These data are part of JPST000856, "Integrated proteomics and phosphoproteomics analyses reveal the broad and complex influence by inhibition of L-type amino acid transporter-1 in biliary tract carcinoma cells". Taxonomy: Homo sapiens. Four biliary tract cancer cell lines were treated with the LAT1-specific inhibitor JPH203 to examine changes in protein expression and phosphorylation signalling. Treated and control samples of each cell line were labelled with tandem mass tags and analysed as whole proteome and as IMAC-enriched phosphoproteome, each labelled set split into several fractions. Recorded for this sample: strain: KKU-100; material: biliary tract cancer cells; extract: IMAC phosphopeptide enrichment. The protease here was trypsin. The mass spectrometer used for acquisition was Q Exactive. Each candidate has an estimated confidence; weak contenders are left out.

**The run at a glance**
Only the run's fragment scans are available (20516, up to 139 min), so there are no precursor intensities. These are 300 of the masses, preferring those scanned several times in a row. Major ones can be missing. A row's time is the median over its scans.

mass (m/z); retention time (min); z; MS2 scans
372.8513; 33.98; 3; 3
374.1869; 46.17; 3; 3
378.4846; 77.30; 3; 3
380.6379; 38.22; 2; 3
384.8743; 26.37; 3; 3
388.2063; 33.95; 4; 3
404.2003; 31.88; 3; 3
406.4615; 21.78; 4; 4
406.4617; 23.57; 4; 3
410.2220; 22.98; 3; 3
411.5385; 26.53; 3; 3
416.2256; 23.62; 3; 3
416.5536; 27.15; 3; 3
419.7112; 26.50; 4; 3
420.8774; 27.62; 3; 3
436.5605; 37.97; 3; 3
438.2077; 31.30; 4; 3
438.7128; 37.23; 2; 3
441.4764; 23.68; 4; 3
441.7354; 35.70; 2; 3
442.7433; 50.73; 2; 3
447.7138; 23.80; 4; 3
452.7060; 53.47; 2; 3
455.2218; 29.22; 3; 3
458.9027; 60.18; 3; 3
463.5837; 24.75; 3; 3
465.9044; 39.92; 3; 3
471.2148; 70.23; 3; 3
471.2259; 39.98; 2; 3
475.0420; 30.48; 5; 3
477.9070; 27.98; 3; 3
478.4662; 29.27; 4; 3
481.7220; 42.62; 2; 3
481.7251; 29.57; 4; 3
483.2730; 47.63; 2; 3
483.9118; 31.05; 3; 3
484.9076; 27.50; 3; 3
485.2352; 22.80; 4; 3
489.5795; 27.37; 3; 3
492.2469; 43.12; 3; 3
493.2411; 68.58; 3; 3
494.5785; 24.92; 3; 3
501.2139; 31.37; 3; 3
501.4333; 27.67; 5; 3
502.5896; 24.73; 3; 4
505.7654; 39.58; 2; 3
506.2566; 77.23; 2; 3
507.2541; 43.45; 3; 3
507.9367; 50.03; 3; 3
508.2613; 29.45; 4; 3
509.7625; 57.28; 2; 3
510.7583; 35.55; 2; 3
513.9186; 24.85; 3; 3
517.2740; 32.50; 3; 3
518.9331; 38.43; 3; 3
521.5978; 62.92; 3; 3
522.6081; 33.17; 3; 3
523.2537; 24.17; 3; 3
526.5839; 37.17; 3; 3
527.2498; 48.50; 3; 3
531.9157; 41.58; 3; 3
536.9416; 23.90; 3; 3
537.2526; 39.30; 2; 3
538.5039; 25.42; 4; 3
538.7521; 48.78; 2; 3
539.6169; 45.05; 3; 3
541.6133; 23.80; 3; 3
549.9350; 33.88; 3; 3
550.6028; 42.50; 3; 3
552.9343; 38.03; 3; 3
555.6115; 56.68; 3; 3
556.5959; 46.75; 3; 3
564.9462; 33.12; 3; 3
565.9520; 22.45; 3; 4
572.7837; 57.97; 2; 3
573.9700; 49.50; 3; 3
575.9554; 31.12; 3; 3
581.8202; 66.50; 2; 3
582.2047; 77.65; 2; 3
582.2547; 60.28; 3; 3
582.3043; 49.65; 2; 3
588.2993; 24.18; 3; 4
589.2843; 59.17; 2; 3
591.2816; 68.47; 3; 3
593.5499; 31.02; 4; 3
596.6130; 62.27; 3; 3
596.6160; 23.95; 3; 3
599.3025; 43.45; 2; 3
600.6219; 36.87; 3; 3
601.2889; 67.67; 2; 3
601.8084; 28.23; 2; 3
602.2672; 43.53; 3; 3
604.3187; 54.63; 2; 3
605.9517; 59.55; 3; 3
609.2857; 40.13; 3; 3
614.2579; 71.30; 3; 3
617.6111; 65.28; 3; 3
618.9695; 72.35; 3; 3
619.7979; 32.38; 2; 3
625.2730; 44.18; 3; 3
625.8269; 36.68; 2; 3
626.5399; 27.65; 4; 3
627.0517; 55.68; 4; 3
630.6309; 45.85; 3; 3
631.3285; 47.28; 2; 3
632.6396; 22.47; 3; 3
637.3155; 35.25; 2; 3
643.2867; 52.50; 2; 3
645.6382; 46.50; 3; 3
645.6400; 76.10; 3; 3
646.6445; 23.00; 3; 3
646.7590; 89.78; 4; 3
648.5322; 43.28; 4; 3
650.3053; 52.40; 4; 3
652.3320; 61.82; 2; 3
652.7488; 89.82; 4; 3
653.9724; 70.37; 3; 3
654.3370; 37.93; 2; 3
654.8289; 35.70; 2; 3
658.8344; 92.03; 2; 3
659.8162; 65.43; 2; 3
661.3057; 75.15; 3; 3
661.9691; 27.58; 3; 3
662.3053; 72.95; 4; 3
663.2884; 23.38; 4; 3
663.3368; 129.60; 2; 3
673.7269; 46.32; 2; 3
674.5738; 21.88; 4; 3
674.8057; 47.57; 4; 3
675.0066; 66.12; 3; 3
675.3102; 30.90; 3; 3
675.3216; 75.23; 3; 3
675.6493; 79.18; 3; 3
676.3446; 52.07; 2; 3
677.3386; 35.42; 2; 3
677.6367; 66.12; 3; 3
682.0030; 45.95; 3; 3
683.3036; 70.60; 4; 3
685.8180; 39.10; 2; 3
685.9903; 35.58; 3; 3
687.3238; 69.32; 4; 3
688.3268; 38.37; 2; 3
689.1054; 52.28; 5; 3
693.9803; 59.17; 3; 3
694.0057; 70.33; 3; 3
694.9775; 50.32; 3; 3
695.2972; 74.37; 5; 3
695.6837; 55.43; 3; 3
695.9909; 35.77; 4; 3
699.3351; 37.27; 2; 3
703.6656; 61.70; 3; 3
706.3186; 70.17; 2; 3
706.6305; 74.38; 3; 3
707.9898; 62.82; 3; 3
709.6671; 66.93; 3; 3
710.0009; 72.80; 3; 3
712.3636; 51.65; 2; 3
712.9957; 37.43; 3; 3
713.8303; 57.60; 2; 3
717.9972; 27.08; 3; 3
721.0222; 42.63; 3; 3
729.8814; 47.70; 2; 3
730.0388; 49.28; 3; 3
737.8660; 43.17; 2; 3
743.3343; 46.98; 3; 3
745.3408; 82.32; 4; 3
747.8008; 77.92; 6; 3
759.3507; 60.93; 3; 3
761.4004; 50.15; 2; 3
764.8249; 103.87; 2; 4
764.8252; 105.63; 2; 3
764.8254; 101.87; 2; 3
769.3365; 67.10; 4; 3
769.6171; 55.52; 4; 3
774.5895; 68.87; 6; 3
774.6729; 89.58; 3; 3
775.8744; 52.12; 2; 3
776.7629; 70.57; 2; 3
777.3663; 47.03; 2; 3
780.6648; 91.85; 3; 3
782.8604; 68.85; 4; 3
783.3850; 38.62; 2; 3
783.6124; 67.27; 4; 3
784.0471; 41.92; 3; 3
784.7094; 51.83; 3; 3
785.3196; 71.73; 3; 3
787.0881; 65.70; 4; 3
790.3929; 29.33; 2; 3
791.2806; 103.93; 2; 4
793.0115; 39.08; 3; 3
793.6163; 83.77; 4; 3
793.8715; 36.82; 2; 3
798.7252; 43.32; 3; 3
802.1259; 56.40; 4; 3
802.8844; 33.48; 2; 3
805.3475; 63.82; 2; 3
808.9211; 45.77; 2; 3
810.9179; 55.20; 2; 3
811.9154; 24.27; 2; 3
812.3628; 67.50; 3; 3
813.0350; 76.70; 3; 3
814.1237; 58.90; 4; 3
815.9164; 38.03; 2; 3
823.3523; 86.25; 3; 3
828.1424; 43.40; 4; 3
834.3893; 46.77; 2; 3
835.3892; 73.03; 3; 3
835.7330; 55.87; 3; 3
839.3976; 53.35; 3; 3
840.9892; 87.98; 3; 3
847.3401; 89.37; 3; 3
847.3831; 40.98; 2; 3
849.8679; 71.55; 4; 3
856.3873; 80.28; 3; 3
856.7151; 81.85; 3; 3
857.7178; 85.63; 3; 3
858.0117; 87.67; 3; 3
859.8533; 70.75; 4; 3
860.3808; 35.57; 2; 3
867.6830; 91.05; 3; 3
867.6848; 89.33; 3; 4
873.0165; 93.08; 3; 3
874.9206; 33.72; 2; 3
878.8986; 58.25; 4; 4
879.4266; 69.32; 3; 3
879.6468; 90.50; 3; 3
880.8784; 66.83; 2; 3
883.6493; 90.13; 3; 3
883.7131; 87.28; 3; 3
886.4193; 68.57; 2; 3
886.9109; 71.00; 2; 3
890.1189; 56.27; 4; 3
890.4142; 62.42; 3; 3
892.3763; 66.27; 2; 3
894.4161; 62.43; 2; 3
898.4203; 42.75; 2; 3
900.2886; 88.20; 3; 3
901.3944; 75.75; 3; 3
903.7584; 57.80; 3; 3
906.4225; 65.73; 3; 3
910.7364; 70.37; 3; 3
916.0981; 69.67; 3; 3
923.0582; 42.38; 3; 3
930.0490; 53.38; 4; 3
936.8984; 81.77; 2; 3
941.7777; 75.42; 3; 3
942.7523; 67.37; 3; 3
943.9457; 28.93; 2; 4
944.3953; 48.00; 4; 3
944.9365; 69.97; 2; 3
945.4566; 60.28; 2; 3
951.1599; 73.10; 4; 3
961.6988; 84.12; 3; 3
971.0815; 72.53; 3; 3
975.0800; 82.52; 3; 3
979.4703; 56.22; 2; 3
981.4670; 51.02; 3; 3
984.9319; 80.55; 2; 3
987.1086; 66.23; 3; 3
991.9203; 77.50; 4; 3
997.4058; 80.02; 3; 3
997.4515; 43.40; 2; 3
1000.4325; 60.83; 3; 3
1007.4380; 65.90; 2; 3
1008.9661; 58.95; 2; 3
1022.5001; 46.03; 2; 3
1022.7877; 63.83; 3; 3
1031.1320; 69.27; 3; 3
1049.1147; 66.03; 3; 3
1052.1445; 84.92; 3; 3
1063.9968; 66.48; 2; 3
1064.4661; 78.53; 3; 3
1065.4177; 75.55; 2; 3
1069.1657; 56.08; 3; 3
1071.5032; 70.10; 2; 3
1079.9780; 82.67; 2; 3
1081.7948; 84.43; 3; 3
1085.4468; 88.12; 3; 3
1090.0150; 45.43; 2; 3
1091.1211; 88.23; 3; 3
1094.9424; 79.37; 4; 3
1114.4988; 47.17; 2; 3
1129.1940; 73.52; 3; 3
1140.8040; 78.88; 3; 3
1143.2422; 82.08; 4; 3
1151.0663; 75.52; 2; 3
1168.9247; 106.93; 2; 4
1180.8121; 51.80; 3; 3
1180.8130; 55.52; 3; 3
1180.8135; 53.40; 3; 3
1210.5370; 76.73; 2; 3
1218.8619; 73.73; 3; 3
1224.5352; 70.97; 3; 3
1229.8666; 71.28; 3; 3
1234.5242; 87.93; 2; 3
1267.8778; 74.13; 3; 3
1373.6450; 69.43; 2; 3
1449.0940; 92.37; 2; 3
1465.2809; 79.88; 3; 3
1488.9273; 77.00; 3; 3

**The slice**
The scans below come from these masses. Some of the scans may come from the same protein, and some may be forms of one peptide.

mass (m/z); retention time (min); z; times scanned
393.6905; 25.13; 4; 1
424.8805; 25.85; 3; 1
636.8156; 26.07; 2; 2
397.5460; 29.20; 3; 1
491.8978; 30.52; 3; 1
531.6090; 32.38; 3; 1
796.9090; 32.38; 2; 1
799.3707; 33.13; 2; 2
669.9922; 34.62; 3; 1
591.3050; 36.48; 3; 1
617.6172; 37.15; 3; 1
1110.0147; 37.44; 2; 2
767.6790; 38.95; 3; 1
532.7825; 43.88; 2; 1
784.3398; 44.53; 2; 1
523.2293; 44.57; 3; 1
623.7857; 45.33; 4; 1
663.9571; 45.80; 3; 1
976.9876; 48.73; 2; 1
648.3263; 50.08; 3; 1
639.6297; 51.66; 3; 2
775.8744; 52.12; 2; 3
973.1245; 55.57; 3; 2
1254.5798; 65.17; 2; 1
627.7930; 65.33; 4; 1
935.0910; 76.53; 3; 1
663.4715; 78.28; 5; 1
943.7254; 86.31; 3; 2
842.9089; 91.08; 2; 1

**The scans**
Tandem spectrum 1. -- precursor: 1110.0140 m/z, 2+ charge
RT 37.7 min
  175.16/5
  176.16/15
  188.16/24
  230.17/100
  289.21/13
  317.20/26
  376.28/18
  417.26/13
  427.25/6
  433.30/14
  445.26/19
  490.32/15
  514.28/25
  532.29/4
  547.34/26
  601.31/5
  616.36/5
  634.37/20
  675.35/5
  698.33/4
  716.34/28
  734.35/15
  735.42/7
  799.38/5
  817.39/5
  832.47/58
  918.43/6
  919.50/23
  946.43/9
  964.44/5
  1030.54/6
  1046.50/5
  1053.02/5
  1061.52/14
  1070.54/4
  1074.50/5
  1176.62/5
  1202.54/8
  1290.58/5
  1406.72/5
Interpreted peaks: 376.28 is y1 +K[TMT6plex], 433.30 is y2 +G, 490.32 is y3 +G, 547.34 is y4 +G, 634.37 is y5 +S, 735.42 is y6 +T, 832.47 is y7 +P, 919.50 is y8 +S, 317.20 is b1 +[TMT6plex]-S, 445.26 is b2 +Q, 532.29 is b3 +S, 734.35 is b5 +SD, 616.36 is y5-H2O, 1030.54 is y9-NH3, 427.25 is b2-H2O, 514.28 is b3-H2O, 601.31 is b4-H2O, 716.34 is b5-H2O, 817.39 is b6-H3PO4, 946.43 is b7-H3PO4, 1074.50 is b8-H3PO4, 1202.54 is b9-H3PO4, 289.21 is a1, 417.26 is a2, 230.17 is cleaved tag
Interpretation: [TMT6plex]-SQSSDT[Phospho]EQQSPTSGGGK[TMT6plex], probability 0.90; alternatively [TMT6plex]-SQSS[Phospho]DTEQQSPTSGGGK[TMT6plex], probability 0.05
Source protein: Eukaryotic translation initiation factor 4B (EIF4B, P23588)

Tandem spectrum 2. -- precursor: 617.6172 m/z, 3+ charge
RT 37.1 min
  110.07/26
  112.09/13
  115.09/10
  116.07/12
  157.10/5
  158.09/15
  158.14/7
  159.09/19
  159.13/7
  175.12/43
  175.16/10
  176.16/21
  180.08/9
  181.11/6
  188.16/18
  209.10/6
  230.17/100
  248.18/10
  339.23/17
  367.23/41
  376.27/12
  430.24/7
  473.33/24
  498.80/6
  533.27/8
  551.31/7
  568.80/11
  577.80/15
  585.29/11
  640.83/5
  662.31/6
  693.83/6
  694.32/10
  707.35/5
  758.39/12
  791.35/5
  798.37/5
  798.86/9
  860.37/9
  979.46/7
Interpreted peaks: 175.12 is y1 +R, 533.27 is y4 +TQE, 662.31 is y5 +E, 791.35 is y6 +E, 367.23 is b1 +[TMT6plex]-H, 551.31 is b3 +PS, 158.09 is y1-NH3, 860.37 is y7-H3PO4, 693.83 is y11-H3PO4++, 339.23 is a1, 110.07 is immonium H, 112.09 is immonium R-NH3, 159.09 is immonium W, 230.17 is cleaved tag, 694.32 is y11-H3PO4++ M+1
Interpretation: [TMT6plex]-HPSWRS[Phospho]EETQER, probability 0.95
Source protein: Eukaryotic translation initiation factor 4B (EIF4B, P23588)

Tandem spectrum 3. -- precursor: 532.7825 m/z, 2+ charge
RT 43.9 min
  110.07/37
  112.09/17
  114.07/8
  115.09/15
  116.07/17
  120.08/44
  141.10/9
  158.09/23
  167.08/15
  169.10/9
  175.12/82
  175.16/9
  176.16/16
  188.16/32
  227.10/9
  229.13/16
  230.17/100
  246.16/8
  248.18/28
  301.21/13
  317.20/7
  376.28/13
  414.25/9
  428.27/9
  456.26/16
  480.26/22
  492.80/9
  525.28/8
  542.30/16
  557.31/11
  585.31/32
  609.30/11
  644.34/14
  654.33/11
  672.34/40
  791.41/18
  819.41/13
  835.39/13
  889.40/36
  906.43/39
Interpreted peaks: 175.12 is y1 +R, 246.16 is y2 +A, 480.26 is y4 +SF, 609.30 is y5 +E, 456.26 is b2 +[TMT6plex]-PE, 585.31 is b3 +E, 672.34 is b4 +S, 819.41 is b5 +F, 158.09 is y1-NH3, 229.13 is y2-NH3, 654.33 is b4-H2O, 428.27 is a2, 557.31 is a3, 644.34 is a4, 791.41 is a5, 112.09 is immonium R-NH3, 120.08 is immonium F, 230.17 is cleaved tag
Interpretation: [TMT6plex]-PEESFAR, probability 0.98
Source protein: Reticulophagy regulator 3 (RETREG3, Q86VR2)

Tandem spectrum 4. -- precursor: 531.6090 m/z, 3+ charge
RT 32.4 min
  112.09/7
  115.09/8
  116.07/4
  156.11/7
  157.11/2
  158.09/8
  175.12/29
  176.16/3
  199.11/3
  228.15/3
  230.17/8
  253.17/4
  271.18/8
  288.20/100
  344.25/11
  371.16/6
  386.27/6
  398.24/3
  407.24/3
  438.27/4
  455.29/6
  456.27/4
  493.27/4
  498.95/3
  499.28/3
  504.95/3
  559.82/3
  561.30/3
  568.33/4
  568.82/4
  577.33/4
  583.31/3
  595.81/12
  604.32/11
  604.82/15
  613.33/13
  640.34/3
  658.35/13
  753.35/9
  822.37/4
Interpreted peaks: 175.12 is y1 +R, 288.20 is y2 +L, 561.30 is y5 +TGD, 658.35 is y6 +P, 386.27 is b1 +[TMT6plex]-R, 157.11 is y1-H2O, 158.09 is y1-NH3, 271.18 is y2-NH3, 640.34 is y6-H2O, 455.29 is b2-H3PO4, 228.15 is b2-H3PO4++, 604.32 is b9-H3PO4++, 498.95 is p-H3PO4+++, 199.11 is PT internal, 371.16 is PTGD internal, 112.09 is immonium R-NH3, 230.17 is cleaved tag
Interpretation: [TMT6plex]-RS[Phospho]PERPTGDLR, probability 0.99
Source protein: Zinc finger CCCH domain-containing protein 13 (ZC3H13, Q5T200)

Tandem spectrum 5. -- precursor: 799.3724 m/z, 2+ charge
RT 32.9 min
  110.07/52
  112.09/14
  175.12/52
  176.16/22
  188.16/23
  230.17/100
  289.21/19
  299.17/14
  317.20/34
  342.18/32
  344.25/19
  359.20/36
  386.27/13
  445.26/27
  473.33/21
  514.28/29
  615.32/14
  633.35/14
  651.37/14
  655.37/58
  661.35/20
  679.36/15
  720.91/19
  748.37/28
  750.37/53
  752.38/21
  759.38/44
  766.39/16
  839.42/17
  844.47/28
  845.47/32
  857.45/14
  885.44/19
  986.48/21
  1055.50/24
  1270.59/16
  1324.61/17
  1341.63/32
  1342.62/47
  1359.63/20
Interpreted peaks: 175.12 is y1 +R, 359.20 is y3 +PS, 615.32 is y5 +QQ, 752.38 is y6 +H, 839.42 is y7 +S, 986.48 is y8 +F, 317.20 is b1 +[TMT6plex]-S, 445.26 is b2 +Q, 342.18 is y3-NH3, 1055.50 is y9-H3PO4, 514.28 is b3-H3PO4, 661.35 is b4-H3PO4, 885.44 is b6-H3PO4, 289.21 is a1, 110.07 is immonium H, 112.09 is immonium R-NH3, 230.17 is cleaved tag
Interpretation: [TMT6plex]-SQS[Phospho]FSHQQPSR, probability 0.95
Source protein: Trafficking protein particle complex subunit 14 (TRAPPC14, Q8WVR3)

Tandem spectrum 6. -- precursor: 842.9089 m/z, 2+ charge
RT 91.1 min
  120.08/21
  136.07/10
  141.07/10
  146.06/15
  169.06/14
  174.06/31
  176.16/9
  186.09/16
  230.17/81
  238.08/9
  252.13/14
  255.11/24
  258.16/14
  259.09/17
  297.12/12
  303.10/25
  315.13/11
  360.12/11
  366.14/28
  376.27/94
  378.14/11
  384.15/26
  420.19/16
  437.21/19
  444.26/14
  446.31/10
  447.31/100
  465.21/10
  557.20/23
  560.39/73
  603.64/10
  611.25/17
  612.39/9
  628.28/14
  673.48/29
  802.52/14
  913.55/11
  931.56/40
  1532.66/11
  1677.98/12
Interpreted peaks: 376.27 is y1 +K[TMT6plex], 447.31 is y2 +A, 560.39 is y3 +L, 673.48 is y4 +L, 802.52 is y5 +E, 931.56 is y6 +E, 174.06 is b1 +[Acetyl]-M, 303.10 is b2 +E, 360.12 is b3 +G, 913.55 is y6-H2O, 557.20 is b5-H3PO4, 146.06 is a1, 186.09 is GQ internal, 259.09 is EE internal, 297.12 is EGQ-H2O internal, 315.13 is EGQ internal, 230.17 is cleaved tag
Interpretation: [Acetyl]-MEGQS[Phospho]VEELLAK[TMT6plex], probability 0.99
Source protein: Ribosome biogenesis regulatory protein homolog (RRS1, Q15050)

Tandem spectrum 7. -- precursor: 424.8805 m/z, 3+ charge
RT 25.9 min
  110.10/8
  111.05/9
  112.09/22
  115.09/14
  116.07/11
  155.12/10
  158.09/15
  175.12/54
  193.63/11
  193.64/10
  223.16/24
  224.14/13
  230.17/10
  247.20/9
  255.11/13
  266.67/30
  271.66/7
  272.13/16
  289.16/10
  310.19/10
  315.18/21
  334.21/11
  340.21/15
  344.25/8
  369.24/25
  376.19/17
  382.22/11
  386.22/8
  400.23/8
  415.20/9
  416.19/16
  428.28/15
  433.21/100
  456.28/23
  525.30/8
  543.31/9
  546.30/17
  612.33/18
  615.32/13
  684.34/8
Interpreted peaks: 175.12 is y1 +R, 289.16 is y2 +N, 376.19 is y3 +S, 433.21 is y4 +G, 546.30 is y5 +L, 193.64 is b1++ +[TMT6plex]-R, 158.09 is y1-NH3, 272.13 is y2-NH3, 415.20 is y4-H2O, 416.19 is y4-NH3, 615.32 is y6-H2O, 456.28 is b2-NH3, 271.66 is b3-H3PO4++, 315.18 is b4-H3PO4++, 400.23 is b6-H3PO4++, 112.09 is immonium R-NH3, 230.17 is cleaved tag
Interpretation: [TMT6plex]-RSS[Phospho]SLGSNR, probability 0.45; alternatively [TMT6plex]-RSSS[Phospho]LGSNR, probability 0.35; alternatively [TMT6plex]-RS[Phospho]SSLGSNR, probability 0.15
Source protein: Zinc finger CCCH domain-containing protein 13 (ZC3H13, Q5T200)

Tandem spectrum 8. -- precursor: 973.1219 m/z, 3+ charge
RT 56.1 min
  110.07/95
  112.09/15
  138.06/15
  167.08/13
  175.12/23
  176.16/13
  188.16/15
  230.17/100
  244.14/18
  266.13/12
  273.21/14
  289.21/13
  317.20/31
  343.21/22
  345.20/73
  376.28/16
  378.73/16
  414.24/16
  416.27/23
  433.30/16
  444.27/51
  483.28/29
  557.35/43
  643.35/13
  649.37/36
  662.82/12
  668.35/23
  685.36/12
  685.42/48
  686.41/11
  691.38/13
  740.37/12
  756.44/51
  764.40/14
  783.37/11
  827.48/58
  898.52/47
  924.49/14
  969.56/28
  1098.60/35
Interpreted peaks: nothing assigned
Interpretation: not identified

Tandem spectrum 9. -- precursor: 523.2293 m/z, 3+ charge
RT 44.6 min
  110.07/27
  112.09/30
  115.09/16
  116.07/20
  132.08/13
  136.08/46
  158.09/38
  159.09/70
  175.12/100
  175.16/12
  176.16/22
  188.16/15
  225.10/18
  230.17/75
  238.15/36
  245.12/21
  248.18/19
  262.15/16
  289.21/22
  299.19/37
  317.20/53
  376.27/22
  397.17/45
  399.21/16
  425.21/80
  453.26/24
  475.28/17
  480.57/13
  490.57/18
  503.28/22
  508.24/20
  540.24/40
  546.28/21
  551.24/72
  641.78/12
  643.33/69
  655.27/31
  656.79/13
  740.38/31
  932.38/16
Interpreted peaks: 175.12 is y1 +R, 262.15 is y2 +S, 425.21 is y3 +Y, 540.24 is y4 +D, 655.27 is y5 +D, 317.20 is b1 +[TMT6plex]-S, 503.28 is b2 +W, 158.09 is y1-NH3, 245.12 is y2-NH3, 289.21 is a1, 475.28 is a2, 490.57 is p-H3PO4+++, 112.09 is immonium R-NH3, 136.08 is immonium Y, 159.09 is immonium W, 230.17 is cleaved tag
Interpretation: [TMT6plex]-SWS[Phospho]SRDDYSR, probability 0.50; alternatively [TMT6plex]-SWSS[Phospho]RDDYSR, probability 0.50
Source protein: Eukaryotic translation initiation factor 4B (EIF4B, P23588)

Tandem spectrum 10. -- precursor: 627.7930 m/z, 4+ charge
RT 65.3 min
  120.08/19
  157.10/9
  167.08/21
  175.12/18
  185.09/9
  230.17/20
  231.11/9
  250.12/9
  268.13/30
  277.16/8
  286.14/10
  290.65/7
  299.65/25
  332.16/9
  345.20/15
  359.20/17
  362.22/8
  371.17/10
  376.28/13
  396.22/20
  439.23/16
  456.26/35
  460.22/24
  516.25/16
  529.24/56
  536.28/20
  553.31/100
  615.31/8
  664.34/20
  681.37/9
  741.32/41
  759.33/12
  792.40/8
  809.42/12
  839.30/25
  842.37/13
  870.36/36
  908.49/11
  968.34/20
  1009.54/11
Interpreted peaks: 175.12 is y1 +R, 359.20 is y3 +PS, 456.26 is y4 +P, 553.31 is y5 +P, 277.16 is y5++, 681.37 is y6 +Q, 809.42 is y7 +Q, 908.49 is y8 +V, 1009.54 is y9 +T, 345.20 is b1 +[TMT6plex]-D, 460.22 is b2 +D, 839.30 is b5 +S[Phospho]PD, 968.34 is b6 +E, 439.23 is y4-NH3, 536.28 is y5-NH3, 664.34 is y6-NH3, 792.40 is y7-NH3, 529.24 is b3-H3PO4, 741.32 is b5-H3PO4, 870.36 is b6-H3PO4, 157.10 is PS-CO internal, 167.08 is PS-H2O internal, 185.09 is PS internal, 268.13 is PST-H2O internal, 286.14 is PST internal, 120.08 is immonium F, 230.17 is cleaved tag
Interpretation: [TMT6plex]-DDS[Phospho]PDEVPSTFTVQQPPPSR, probability 0.99
Source protein: Chimeric ERCC6-PGBD3 protein (ERCC6, P0DP91) (or a close relative)

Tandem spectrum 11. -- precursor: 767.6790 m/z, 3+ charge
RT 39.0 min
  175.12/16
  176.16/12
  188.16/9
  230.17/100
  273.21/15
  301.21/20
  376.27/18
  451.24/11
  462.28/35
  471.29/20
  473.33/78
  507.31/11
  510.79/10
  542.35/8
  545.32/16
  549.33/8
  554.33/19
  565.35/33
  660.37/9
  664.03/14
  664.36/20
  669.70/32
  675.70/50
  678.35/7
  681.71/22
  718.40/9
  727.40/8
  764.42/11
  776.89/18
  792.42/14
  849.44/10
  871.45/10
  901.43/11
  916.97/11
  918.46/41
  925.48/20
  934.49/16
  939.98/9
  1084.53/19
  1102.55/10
Interpreted peaks: 376.27 is y1 +K[TMT6plex], 473.33 is y2 +P, 549.33 is b2 +[TMT6plex]-YR, 792.42 is b4 +NE, 849.44 is b5 +G, 542.35 is y3-H3PO4, 462.28 is y6-H3PO4++, 918.46 is b6-H3PO4, 764.42 is a4, 230.17 is cleaved tag
Interpretation: [TMT6plex]-YRNEGS[Phospho]PS[Phospho]PRQS[Phospho]PK[TMT6plex], probability 0.90
Source protein: Zinc finger CCCH domain-containing protein 13 (ZC3H13, Q5T200)

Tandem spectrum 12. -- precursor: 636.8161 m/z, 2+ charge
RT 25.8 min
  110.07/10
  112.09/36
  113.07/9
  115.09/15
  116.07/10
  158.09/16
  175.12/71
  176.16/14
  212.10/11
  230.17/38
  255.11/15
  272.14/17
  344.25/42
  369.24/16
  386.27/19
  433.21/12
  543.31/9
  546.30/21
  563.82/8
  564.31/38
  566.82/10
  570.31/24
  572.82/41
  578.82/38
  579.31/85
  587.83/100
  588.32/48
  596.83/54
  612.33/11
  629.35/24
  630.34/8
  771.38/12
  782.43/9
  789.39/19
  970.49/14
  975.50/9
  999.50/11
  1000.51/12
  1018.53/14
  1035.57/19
Interpreted peaks: 175.12 is y1 +R, 433.21 is y4 +GSN, 546.30 is y5 +L, 386.27 is b1 +[TMT6plex]-R, 158.09 is y1-NH3, 272.14 is y2-NH3, 789.39 is y8-H3PO4, 543.31 is b3-NH3, 629.35 is b4-H3PO4, 587.83 is p-H3PO4++, 112.09 is immonium R-NH3, 230.17 is cleaved tag
Interpretation: [TMT6plex]-RSSS[Phospho]LGSNR, probability 0.85; alternatively [TMT6plex]-RS[Phospho]SSLGSNR, probability 0.05; alternatively [TMT6plex]-RSS[Phospho]SLGSNR, probability 0.05
Source protein: Zinc finger CCCH domain-containing protein 13 (ZC3H13, Q5T200)

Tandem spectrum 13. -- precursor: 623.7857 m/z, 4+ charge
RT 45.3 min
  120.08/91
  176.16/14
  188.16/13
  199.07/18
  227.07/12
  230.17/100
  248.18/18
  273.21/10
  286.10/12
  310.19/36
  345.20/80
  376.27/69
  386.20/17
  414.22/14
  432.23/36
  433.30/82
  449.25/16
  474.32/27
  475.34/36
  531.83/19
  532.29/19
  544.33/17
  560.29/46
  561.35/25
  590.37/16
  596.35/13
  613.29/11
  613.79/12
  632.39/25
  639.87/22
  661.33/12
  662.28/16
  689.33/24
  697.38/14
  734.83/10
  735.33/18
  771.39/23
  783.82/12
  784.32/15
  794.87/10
Interpreted peaks: 376.27 is y1 +K[TMT6plex], 433.30 is y2 +G, 561.35 is y3 +Q, 632.39 is y4 +A, 345.20 is b1 +[TMT6plex]-D, 662.28 is b11++, 783.82 is b14++ +EGG, 544.33 is y3-NH3, 771.39 is b6-H3PO4, 386.20 is b6-H3PO4++, 613.29 is b11-H3PO4++, 734.83 is b14-H3PO4++, 120.08 is immonium F, 230.17 is cleaved tag, 613.79 is b11-H3PO4++ M+1, 735.33 is b14-H3PO4++ M+1, 784.32 is b14++ M+1
Interpretation: [TMT6plex]-DGGRSS[Phospho]PGGQDEGGFM[Oxidation]AQGK[TMT6plex], probability 0.70; alternatively [TMT6plex]-DGGRS[Phospho]SPGGQDEGGFM[Oxidation]AQGK[TMT6plex], probability 0.15
Source protein: Paxillin (PXN, P49023)

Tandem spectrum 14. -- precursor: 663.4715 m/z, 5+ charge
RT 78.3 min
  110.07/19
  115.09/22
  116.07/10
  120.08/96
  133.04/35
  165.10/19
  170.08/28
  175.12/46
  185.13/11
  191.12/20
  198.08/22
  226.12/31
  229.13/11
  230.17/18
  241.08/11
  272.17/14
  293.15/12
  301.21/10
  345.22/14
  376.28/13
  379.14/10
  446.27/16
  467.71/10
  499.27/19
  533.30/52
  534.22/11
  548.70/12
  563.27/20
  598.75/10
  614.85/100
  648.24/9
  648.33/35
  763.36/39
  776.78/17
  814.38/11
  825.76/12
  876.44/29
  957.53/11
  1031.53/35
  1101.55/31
Interpreted peaks: 175.12 is y1 +R, 345.22 is y3 +VA, 446.27 is y4 +T, 533.30 is y5 +S, 648.33 is y6 +D, 763.36 is y7 +D, 876.44 is y8 +L, 1101.55 is y10 +PQ, 301.21 is b1 +[TMT6plex]-A, 563.27 is b3 +M[Oxidation]D, 814.38 is b5 +NH, 548.70 is b7++ +S[Phospho]D, 825.76 is b11++, 229.13 is y2-NH3, 499.27 is b3-CH4SO, 776.78 is b11-H3PO4++, 185.13 is LA internal, 226.12 is PQ internal, 379.14 is AFC[Carbamidomethyl] internal, 110.07 is immonium H, 120.08 is immonium F, 133.04 is immonium C(cam), 230.17 is cleaved tag
Interpretation: [TMT6plex]-AM[Oxidation]DNHS[Phospho]DS[Phospho]EEELAAFC[Carbamidomethyl]PQLDDSTVAR, probability 0.99
Source protein: Reticulophagy regulator 3 (RETREG3, Q86VR2)

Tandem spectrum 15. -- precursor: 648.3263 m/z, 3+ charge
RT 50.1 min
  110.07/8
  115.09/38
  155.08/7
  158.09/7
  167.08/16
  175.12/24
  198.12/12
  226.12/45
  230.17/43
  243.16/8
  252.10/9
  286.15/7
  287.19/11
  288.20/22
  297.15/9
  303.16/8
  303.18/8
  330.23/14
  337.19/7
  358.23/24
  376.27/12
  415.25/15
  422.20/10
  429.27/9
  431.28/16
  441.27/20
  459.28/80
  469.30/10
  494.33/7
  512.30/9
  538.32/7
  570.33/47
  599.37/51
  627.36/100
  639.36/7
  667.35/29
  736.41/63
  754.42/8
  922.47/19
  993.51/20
Interpreted peaks: 175.12 is y1 +R, 303.18 is y3 +GA, 570.33 is y6 +PGL, 287.19 is b1 +[TMT6plex]-G, 358.23 is b2 +A, 459.28 is b3 +T, 627.36 is b5 +PA, 158.09 is y1-NH3, 286.15 is y3-NH3, 639.36 is y7-H3PO4, 736.41 is y8-H3PO4, 922.47 is y10-H3PO4, 993.51 is y11-H3PO4, 441.27 is b3-H2O, 538.32 is b4-H2O, 330.23 is a2, 431.28 is a3, 599.37 is a5, 155.08 is PG internal, 198.12 is PQ-CO internal, 226.12 is PQ internal, 297.15 is APQ internal, 230.17 is cleaved tag
Interpretation: [TMT6plex]-GATPAPQAGEPS[Phospho]PGLGAR, probability 0.99
Source protein: Reticulon-1 (RTN1, Q16799)

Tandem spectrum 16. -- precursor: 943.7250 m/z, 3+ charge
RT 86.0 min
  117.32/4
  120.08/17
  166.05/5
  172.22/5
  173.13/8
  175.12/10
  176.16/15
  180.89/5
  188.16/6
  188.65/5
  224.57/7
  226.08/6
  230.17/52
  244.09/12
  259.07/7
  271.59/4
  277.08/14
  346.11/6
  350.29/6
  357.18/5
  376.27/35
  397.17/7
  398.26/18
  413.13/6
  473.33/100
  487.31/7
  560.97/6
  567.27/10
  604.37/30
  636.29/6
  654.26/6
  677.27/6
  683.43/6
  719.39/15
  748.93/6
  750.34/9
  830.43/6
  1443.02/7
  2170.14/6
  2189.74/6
Interpreted peaks: 376.27 is y1 +K[TMT6plex], 473.33 is y2 +P, 604.37 is y3 +M, 719.39 is y4 +D, 397.17 is b1 +[TMT6plex]-S[Phospho], 567.27 is b3 +VA, 830.43 is y5-NH3, 398.26 is b2-H3PO4, 636.29 is b4-H3PO4, 750.34 is b5-H3PO4, 244.09 is QD internal, 259.07 is EM[Oxidation]-H2O internal, 277.08 is EM[Oxidation] internal, 357.18 is LQD internal, 120.08 is immonium F, 230.17 is cleaved tag
Interpretation: [TMT6plex]-S[Phospho]VAS[Phospho]NQS[Phospho]EM[Oxidation]EFSSLQDMPK[TMT6plex], probability 0.40; alternatively [TMT6plex]-S[Phospho]VAS[Phospho]NQSEM[Oxidation]EFS[Phospho]SLQDMPK[TMT6plex], probability 0.25; alternatively [TMT6plex]-S[Phospho]VAS[Phospho]NQSEM[Oxidation]EFSS[Phospho]LQDMPK[TMT6plex], probability 0.20
Source protein: Cell cycle and apoptosis regulator protein 2 (CCAR2, Q8N163)

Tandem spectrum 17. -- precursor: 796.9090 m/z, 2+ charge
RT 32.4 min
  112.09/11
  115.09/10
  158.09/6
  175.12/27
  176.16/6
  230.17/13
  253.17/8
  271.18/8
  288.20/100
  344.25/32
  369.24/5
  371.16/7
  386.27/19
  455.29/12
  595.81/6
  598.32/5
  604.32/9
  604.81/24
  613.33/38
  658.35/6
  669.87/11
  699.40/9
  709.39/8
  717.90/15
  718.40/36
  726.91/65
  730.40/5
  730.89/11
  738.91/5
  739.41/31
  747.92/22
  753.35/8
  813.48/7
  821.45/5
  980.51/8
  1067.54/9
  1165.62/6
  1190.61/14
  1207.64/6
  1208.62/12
Same neutral mass as scan 4, at another charge and at about the same time. The peaks in common include that scan's b1, y1, y2 and y6.
Interpreted peaks: 175.12 is y1 +R, 288.20 is y2 +L, 658.35 is y6, 386.27 is b1 +[TMT6plex]-R, 158.09 is y1-NH3, 271.18 is y2-NH3, 455.29 is b2-H3PO4, 1207.64 is b9-H3PO4, 604.32 is b9-H3PO4++, 747.92 is p-H3PO4++, 371.16 is PTGD internal, 112.09 is immonium R-NH3, 230.17 is cleaved tag
Interpretation: [TMT6plex]-RS[Phospho]PERPTGDLR, probability 0.90; alternatively [TMT6plex]-RSPERPT[Phospho]GDLR, probability 0.10
Source protein: Zinc finger CCCH domain-containing protein 13 (ZC3H13, Q5T200)

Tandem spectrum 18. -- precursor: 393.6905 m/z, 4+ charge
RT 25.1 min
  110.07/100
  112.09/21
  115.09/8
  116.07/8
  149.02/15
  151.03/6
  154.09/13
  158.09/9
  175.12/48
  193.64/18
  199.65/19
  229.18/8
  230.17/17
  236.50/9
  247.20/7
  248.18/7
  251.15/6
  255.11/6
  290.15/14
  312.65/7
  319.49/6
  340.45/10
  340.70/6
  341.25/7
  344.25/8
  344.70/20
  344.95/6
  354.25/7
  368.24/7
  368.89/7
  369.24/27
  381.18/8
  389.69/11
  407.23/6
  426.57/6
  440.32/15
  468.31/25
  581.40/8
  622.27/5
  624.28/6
Interpreted peaks: 175.12 is y1 +R, 290.15 is y2 +D, 193.64 is b1++ +[TMT6plex]-R, 368.24 is b4++ +VLH, 158.09 is y1-NH3, 468.31 is b2-NH3, 581.40 is b3-NH3, 251.15 is LH internal, 110.07 is immonium H, 112.09 is immonium R-NH3, 230.17 is cleaved tag
Interpretation: [TMT6plex]-RVLHS[Phospho]GS[Phospho]RDR, probability 0.90
Source protein: Zinc finger CCCH domain-containing protein 13 (ZC3H13, Q5T200)

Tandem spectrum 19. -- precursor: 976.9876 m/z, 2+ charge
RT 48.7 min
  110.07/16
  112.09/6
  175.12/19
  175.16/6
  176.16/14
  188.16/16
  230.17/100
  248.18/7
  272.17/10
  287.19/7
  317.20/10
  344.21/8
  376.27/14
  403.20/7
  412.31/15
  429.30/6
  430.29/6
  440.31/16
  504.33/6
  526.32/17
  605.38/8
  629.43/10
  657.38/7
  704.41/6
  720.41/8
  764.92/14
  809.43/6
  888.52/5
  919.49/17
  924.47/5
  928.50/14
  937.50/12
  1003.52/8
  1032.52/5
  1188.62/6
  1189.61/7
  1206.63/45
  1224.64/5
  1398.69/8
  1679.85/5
Interpreted peaks: 175.12 is y1 +R, 272.17 is y2 +P, 629.43 is y3 +K[TMT6plex], 440.31 is b2 +[TMT6plex]-PL, 412.31 is a2, 112.09 is immonium R-NH3, 230.17 is cleaved tag
Interpretation: [TMT6plex]-PLSS[Phospho]GGEEEEK[TMT6plex]PR, probability 0.40; alternatively [TMT6plex]-PLS[Phospho]SGGEEEEK[TMT6plex]PR, probability 0.35
Source protein: Cell cycle and apoptosis regulator protein 2 (CCAR2, Q8N163), if the peptide is right

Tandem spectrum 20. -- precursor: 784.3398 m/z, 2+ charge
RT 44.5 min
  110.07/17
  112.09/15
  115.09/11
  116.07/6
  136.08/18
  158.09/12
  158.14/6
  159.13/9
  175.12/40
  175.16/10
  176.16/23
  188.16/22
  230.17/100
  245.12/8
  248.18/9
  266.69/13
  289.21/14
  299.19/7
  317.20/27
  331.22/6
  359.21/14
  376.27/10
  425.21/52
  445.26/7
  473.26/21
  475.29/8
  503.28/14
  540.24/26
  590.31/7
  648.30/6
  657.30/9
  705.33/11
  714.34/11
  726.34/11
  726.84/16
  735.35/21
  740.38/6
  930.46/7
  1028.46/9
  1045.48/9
Interpreted peaks: 175.12 is y1 +R, 425.21 is y3 +YS, 540.24 is y4 +D, 317.20 is b1 +[TMT6plex]-S, 503.28 is b2 +W, 590.31 is b3 +S, 158.09 is y1-NH3, 245.12 is y2-NH3, 930.46 is b6-H3PO4, 1045.48 is b7-H3PO4, 648.30 is b9-H3PO4++, 289.21 is a1, 475.29 is a2, 735.35 is p-H3PO4++, 112.09 is immonium R-NH3, 136.08 is immonium Y, 230.17 is cleaved tag
Interpretation: [TMT6plex]-SWSS[Phospho]RDDYSR, probability 0.90; alternatively [TMT6plex]-SWS[Phospho]SRDDYSR, probability 0.05
Source protein: Eukaryotic translation initiation factor 4B (EIF4B, P23588)

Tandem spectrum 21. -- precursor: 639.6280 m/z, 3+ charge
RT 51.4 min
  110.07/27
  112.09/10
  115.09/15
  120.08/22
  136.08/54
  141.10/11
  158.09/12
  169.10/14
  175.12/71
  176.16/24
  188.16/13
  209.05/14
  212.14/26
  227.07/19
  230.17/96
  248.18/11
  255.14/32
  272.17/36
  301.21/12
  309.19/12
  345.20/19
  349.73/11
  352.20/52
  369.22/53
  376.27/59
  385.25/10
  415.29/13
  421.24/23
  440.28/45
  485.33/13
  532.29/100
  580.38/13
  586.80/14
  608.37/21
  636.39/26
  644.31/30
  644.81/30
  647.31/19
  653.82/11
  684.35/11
Interpreted peaks: 175.12 is y1 +R, 272.17 is y2 +P, 369.22 is y3 +P, 532.29 is y4 +Y, 647.31 is y5 +D, 301.21 is b1 +[TMT6plex]-A, 421.24 is b6++, 158.09 is y1-NH3, 255.14 is y2-NH3, 352.20 is y3-NH3, 440.28 is b2-NH3, 608.37 is b4-NH3, 586.80 is b9-H3PO4++, 644.31 is b10-H3PO4++, 141.10 is PA-CO internal, 169.10 is PA internal, 112.09 is immonium R-NH3, 120.08 is immonium F, 136.08 is immonium Y, 230.17 is cleaved tag, 644.81 is b10-H3PO4++ M+1
Interpretation: [TMT6plex]-ARPATDS[Phospho]FDDYPPR, probability 0.80; alternatively [TMT6plex]-ARPAT[Phospho]DSFDDYPPR, probability 0.15
Source protein: Eukaryotic translation initiation factor 4B (EIF4B, P23588)

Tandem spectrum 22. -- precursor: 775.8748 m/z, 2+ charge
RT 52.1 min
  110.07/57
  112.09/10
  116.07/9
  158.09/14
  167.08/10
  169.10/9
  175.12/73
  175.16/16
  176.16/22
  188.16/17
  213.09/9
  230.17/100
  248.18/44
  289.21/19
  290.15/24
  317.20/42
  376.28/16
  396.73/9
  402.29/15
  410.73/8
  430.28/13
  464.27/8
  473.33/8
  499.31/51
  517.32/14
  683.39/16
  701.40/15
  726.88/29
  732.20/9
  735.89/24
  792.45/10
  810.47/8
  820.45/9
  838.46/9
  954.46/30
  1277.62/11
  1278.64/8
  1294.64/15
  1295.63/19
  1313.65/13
Interpreted peaks: 175.12 is y1 +R, 290.15 is y2 +D, 317.20 is b1 +[TMT6plex]-S, 430.28 is b2 +L, 517.32 is b3 +S, 701.40 is b5 +PS, 838.46 is b6 +H, 158.09 is y1-NH3, 499.31 is b3-H2O, 683.39 is b5-H2O, 820.45 is b6-H2O, 410.73 is b6-H2O++, 289.21 is a1, 402.29 is a2, 810.47 is a6, 726.88 is p-H3PO4++, 110.07 is immonium H, 112.09 is immonium R-NH3, 230.17 is cleaved tag
Interpretation: [TMT6plex]-SLSPSHLT[Phospho]EDR, probability 0.65; alternatively [TMT6plex]-SLS[Phospho]PSHLTEDR, probability 0.30; alternatively [TMT6plex]-SLSPS[Phospho]HLTEDR, probability 0.05
Source protein: Zinc finger CCCH domain-containing protein 13 (ZC3H13, Q5T200)

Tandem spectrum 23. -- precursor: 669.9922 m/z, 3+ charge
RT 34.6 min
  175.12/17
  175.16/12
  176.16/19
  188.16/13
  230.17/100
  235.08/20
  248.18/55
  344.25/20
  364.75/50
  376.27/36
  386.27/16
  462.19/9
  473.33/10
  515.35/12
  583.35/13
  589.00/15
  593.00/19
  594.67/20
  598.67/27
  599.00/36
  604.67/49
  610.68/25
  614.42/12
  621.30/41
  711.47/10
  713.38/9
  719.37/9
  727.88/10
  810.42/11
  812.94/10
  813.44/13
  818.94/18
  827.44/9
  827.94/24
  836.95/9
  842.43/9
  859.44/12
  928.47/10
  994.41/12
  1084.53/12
Interpreted peaks: 376.27 is y1 +K[TMT6plex], 364.75 is y4++ +PVR, 386.27 is b1 +[TMT6plex]-R, 859.44 is b5, 515.35 is y2-NH3, 614.42 is y3-NH3, 711.47 is y4-NH3, 583.35 is b3-H2O, 713.38 is b4-NH3, 842.43 is b5-NH3, 928.47 is b6-H3PO4, 230.17 is cleaved tag
Interpretation: [TMT6plex]-RNTEES[Phospho]SS[Phospho]PVRK[TMT6plex], probability 0.50; alternatively [TMT6plex]-RNTEESS[Phospho]S[Phospho]PVRK[TMT6plex], probability 0.30; alternatively [TMT6plex]-RNTEES[Phospho]S[Phospho]SPVRK[TMT6plex], probability 0.10
Source protein: Zinc finger CCCH domain-containing protein 13 (ZC3H13, Q5T200)

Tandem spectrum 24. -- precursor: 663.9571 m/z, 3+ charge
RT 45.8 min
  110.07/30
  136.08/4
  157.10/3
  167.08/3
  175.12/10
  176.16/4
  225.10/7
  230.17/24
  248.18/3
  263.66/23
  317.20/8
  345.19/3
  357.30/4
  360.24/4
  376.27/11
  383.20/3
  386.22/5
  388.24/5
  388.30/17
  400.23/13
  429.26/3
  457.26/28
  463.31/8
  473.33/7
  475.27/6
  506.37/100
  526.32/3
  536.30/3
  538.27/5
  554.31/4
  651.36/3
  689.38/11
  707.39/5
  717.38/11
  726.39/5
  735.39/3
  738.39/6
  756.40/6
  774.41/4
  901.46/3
Interpreted peaks: 175.12 is y1 +R, 400.23 is y3 +PQ, 317.20 is b1 +[TMT6plex]-S, 388.24 is b2 +A, 475.27 is b3 +S, 735.39 is b5 +PY, 383.20 is y3-NH3, 756.40 is y7-H3PO4, 457.26 is b3-H2O, 554.31 is b4-H2O, 717.38 is b5-H2O, 901.46 is b7-H3PO4, 360.24 is a2, 707.39 is a5, 110.07 is immonium H, 136.08 is immonium Y, 230.17 is cleaved tag
Interpretation: [TMT6plex]-SASPYPS[Phospho]HSLSS[Phospho]PQR, probability 0.55; alternatively [TMT6plex]-SASPYPS[Phospho]HS[Phospho]LSSPQR, probability 0.15; alternatively [TMT6plex]-SASPYPS[Phospho]HSLS[Phospho]SPQR, probability 0.10; alternatively [TMT6plex]-SAS[Phospho]PYPSHSLSS[Phospho]PQR, probability 0.05
Source protein: Zinc finger CCCH domain-containing protein 13 (ZC3H13, Q5T200)

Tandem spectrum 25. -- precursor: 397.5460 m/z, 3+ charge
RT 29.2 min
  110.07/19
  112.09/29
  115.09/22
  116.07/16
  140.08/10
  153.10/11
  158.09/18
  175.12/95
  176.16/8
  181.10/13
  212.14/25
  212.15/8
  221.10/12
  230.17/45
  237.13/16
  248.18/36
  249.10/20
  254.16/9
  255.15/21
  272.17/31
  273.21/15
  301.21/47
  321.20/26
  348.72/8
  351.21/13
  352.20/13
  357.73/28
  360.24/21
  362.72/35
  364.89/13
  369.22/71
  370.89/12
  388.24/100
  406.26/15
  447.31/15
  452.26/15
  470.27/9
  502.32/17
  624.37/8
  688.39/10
Interpreted peaks: 175.12 is y1 +R, 272.17 is y2 +P, 369.22 is y3 +P, 301.21 is b1 +[TMT6plex]-A, 388.24 is b2 +S, 321.20 is b4++ +PR, 158.09 is y1-NH3, 254.16 is y2-H2O, 255.15 is y2-NH3, 351.21 is y3-H2O, 352.20 is y3-NH3, 452.26 is y4-H3PO4, 624.37 is b4-NH3, 362.72 is b5-H3PO4++, 273.21 is a1, 360.24 is a2, 364.89 is p-H3PO4+++, 112.09 is immonium R-NH3, 230.17 is cleaved tag
Interpretation: [TMT6plex]-ASPRT[Phospho]PPR, probability 0.99
Source protein: Uncharacterized protein DKFZp434B061 (Q9UF83)

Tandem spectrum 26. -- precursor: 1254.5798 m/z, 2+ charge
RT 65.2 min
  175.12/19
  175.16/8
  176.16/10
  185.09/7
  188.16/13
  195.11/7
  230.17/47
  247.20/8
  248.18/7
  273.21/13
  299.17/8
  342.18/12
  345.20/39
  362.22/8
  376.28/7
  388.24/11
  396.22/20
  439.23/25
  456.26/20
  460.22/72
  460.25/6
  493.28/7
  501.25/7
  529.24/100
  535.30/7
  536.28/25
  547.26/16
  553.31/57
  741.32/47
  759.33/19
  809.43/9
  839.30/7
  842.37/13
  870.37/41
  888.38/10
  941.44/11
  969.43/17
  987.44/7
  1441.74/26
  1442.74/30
The same neutral mass as scan 10, at another charge and at about the same time. Recurring here: scan 10's b1, b2, b5, y1, y4, y5 and y7.
Interpreted peaks: 175.12 is y1 +R, 456.26 is y4 +PPS, 553.31 is y5 +P, 809.43 is y7 +QQ, 1441.74 is y13, 345.20 is b1 +[TMT6plex]-D, 460.22 is b2 +D, 839.30 is b5 +S[Phospho]PD, 342.18 is y3-NH3, 439.23 is y4-NH3, 535.30 is y5-H2O, 536.28 is y5-NH3, 529.24 is b3-H3PO4, 741.32 is b5-H3PO4, 870.37 is b6-H3PO4, 969.43 is b7-H3PO4, 185.09 is PS internal, 195.11 is PP internal, 230.17 is cleaved tag, 1442.74 is y13 M+1
Interpretation: [TMT6plex]-DDS[Phospho]PDEVPSTFTVQQPPPSR, probability 0.95
Source protein: Chimeric ERCC6-PGBD3 protein (ERCC6, P0DP91) (or a close relative)

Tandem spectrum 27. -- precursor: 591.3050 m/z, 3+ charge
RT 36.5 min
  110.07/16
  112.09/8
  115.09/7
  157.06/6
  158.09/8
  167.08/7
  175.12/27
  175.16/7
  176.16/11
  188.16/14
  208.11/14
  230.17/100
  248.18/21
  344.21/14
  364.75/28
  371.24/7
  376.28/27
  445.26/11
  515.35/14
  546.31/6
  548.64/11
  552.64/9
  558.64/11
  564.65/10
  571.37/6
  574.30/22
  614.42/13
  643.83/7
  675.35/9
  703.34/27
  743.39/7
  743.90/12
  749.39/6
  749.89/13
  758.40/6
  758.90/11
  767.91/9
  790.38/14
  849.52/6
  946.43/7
Interpreted peaks: 376.28 is y1 +K[TMT6plex], 364.75 is y4++ +PVR, 344.21 is b1 +[TMT6plex]-N, 445.26 is b2 +T, 574.30 is b3 +E, 703.34 is b4 +E, 790.38 is b5 +S, 515.35 is y2-NH3, 614.42 is y3-NH3, 946.43 is b7-H3PO4, 546.31 is a3, 675.35 is a4, 558.64 is p-H3PO4+++, 112.09 is immonium R-NH3, 230.17 is cleaved tag
Interpretation: [TMT6plex]-NTEESSS[Phospho]PVRK[TMT6plex], probability 0.80; alternatively [TMT6plex]-NTEESS[Phospho]SPVRK[TMT6plex], probability 0.15
Source protein: Zinc finger CCCH domain-containing protein 13 (ZC3H13, Q5T200)

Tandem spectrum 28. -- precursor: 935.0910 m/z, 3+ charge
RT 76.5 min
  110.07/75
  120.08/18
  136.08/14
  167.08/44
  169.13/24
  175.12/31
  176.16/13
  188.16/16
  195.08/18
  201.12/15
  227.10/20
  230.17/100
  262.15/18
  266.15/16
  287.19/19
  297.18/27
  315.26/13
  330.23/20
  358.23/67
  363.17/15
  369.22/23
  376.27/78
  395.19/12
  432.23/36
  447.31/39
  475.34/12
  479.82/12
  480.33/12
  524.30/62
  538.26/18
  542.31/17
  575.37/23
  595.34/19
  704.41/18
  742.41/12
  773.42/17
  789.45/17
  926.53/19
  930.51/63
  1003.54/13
Interpreted peaks: nothing assigned
Interpretation: none found

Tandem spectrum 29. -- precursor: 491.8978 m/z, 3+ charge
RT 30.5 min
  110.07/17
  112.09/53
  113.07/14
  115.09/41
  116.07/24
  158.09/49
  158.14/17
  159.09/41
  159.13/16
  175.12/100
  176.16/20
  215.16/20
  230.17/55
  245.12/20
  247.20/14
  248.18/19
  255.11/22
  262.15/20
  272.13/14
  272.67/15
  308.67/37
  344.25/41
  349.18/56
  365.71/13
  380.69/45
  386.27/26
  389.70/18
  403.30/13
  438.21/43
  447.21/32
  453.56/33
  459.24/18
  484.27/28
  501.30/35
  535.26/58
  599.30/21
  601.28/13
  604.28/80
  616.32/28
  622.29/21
Interpreted peaks: 175.12 is y1 +R, 262.15 is y2 +S, 349.18 is y3 +S, 535.26 is y4 +W, 386.27 is b1 +[TMT6plex]-R, 501.30 is b2 +D, 616.32 is b3 +D, 308.67 is b3++, 158.09 is y1-NH3, 245.12 is y2-NH3, 604.28 is y5-H3PO4, 380.69 is y6-H3PO4++, 438.21 is y7-H3PO4++, 484.27 is b2-NH3, 599.30 is b3-NH3, 459.24 is p-H3PO4+++, 272.13 is DR internal, 112.09 is immonium R-NH3, 159.09 is immonium W, 230.17 is cleaved tag
Interpretation: [TMT6plex]-RDDRS[Phospho]WSSR, probability 0.95
Source protein: Eukaryotic translation initiation factor 4B (EIF4B, P23588)

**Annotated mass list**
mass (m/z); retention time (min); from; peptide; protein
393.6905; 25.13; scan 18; [TMT6plex]-RVLHS[Phospho]GS[Phospho]RDR; ZC3H13
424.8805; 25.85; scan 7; [TMT6plex]-RSS[Phospho]SLGSNR (site uncertain); ZC3H13
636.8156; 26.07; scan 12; [TMT6plex]-RSSS[Phospho]LGSNR (site uncertain); ZC3H13
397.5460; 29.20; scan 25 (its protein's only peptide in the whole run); [TMT6plex]-ASPRT[Phospho]PPR; Uncharacterized protein DKFZp434B061 (Q9UF83) (rests on one peptide)
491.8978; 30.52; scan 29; [TMT6plex]-RDDRS[Phospho]WSSR; EIF4B
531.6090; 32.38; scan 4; [TMT6plex]-RS[Phospho]PERPTGDLR; ZC3H13
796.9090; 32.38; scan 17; [TMT6plex]-RS[Phospho]PERPTGDLR (site uncertain); ZC3H13
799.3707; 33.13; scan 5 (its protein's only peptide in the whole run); [TMT6plex]-SQS[Phospho]FSHQQPSR; TRAPPC14 (rests on one peptide)
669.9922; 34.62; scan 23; [TMT6plex]-RNTEES[Phospho]SS[Phospho]PVRK[TMT6plex] (site uncertain); ZC3H13
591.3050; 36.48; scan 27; [TMT6plex]-NTEESSS[Phospho]PVRK[TMT6plex] (site uncertain); ZC3H13
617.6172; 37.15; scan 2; [TMT6plex]-HPSWRS[Phospho]EETQER; EIF4B
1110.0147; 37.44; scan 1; [TMT6plex]-SQSSDT[Phospho]EQQSPTSGGGK[TMT6plex] (site uncertain); EIF4B
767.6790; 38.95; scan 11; [TMT6plex]-YRNEGS[Phospho]PS[Phospho]PRQS[Phospho]PK[TMT6plex]; ZC3H13
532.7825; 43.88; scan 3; [TMT6plex]-PEESFAR; RETREG3
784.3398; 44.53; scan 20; [TMT6plex]-SWSS[Phospho]RDDYSR (site uncertain); EIF4B
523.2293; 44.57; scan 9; [TMT6plex]-SWS[Phospho]SRDDYSR (site uncertain); EIF4B
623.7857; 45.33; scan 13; [TMT6plex]-DGGRSS[Phospho]PGGQDEGGFM[Oxidation]AQGK[TMT6plex] (site uncertain); PXN
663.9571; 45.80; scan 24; [TMT6plex]-SASPYPS[Phospho]HSLSS[Phospho]PQR (site uncertain); ZC3H13
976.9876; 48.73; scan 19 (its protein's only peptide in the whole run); [TMT6plex]-PLSS[Phospho]GGEEEEK[TMT6plex]PR (only a guess); CCAR2, if the peptide is right (rests on one peptide)
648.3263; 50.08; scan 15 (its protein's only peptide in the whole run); [TMT6plex]-GATPAPQAGEPS[Phospho]PGLGAR; RTN1 (rests on one peptide)
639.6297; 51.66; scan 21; [TMT6plex]-ARPATDS[Phospho]FDDYPPR (site uncertain); EIF4B
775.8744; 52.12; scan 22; [TMT6plex]-SLSPSHLT[Phospho]EDR (site uncertain); ZC3H13
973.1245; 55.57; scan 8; no label; -
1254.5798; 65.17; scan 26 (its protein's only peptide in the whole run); [TMT6plex]-DDS[Phospho]PDEVPSTFTVQQPPPSR; ERCC6 (or a close relative) (rests on one peptide)
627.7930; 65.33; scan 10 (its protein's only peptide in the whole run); [TMT6plex]-DDS[Phospho]PDEVPSTFTVQQPPPSR; ERCC6 (or a close relative) (rests on one peptide)
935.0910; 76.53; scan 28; no label; -
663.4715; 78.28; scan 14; [TMT6plex]-AM[Oxidation]DNHS[Phospho]DS[Phospho]EEELAAFC[Carbamidomethyl]PQLDDSTVAR; RETREG3
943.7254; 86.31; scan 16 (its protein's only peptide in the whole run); [TMT6plex]-S[Phospho]VAS[Phospho]NQS[Phospho]EM[Oxidation]EFSSLQDMPK[TMT6plex] (site uncertain); CCAR2 (rests on one peptide)
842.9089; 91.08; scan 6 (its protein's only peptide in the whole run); [Acetyl]-MEGQS[Phospho]VEELLAK[TMT6plex]; RRS1 (rests on one peptide)

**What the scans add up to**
- Scans 1, 2, 9, 20, 21 and 29: 5 peptides of Eukaryotic translation initiation factor 4B (EIF4B, P23588). These scans cover residues 201-214, 305-318, 404-415 and 495-511 of its 611 residues.
- Scans 3 and 14: 2 peptides of Reticulophagy regulator 3 (RETREG3, Q86VR2). These scans cover residues 253-278 and 322-328 of its 466 residues.
- Scans 4, 7, 11, 12, 17, 18, 22, 23, 24 and 27: 8 peptides of Zinc finger CCCH domain-containing protein 13 (ZC3H13, Q5T200). These scans cover residues 76-86, 103-114, 370-384, 826-839, 875-885, 1188-1196 and 1226-1235 of its 1668 residues.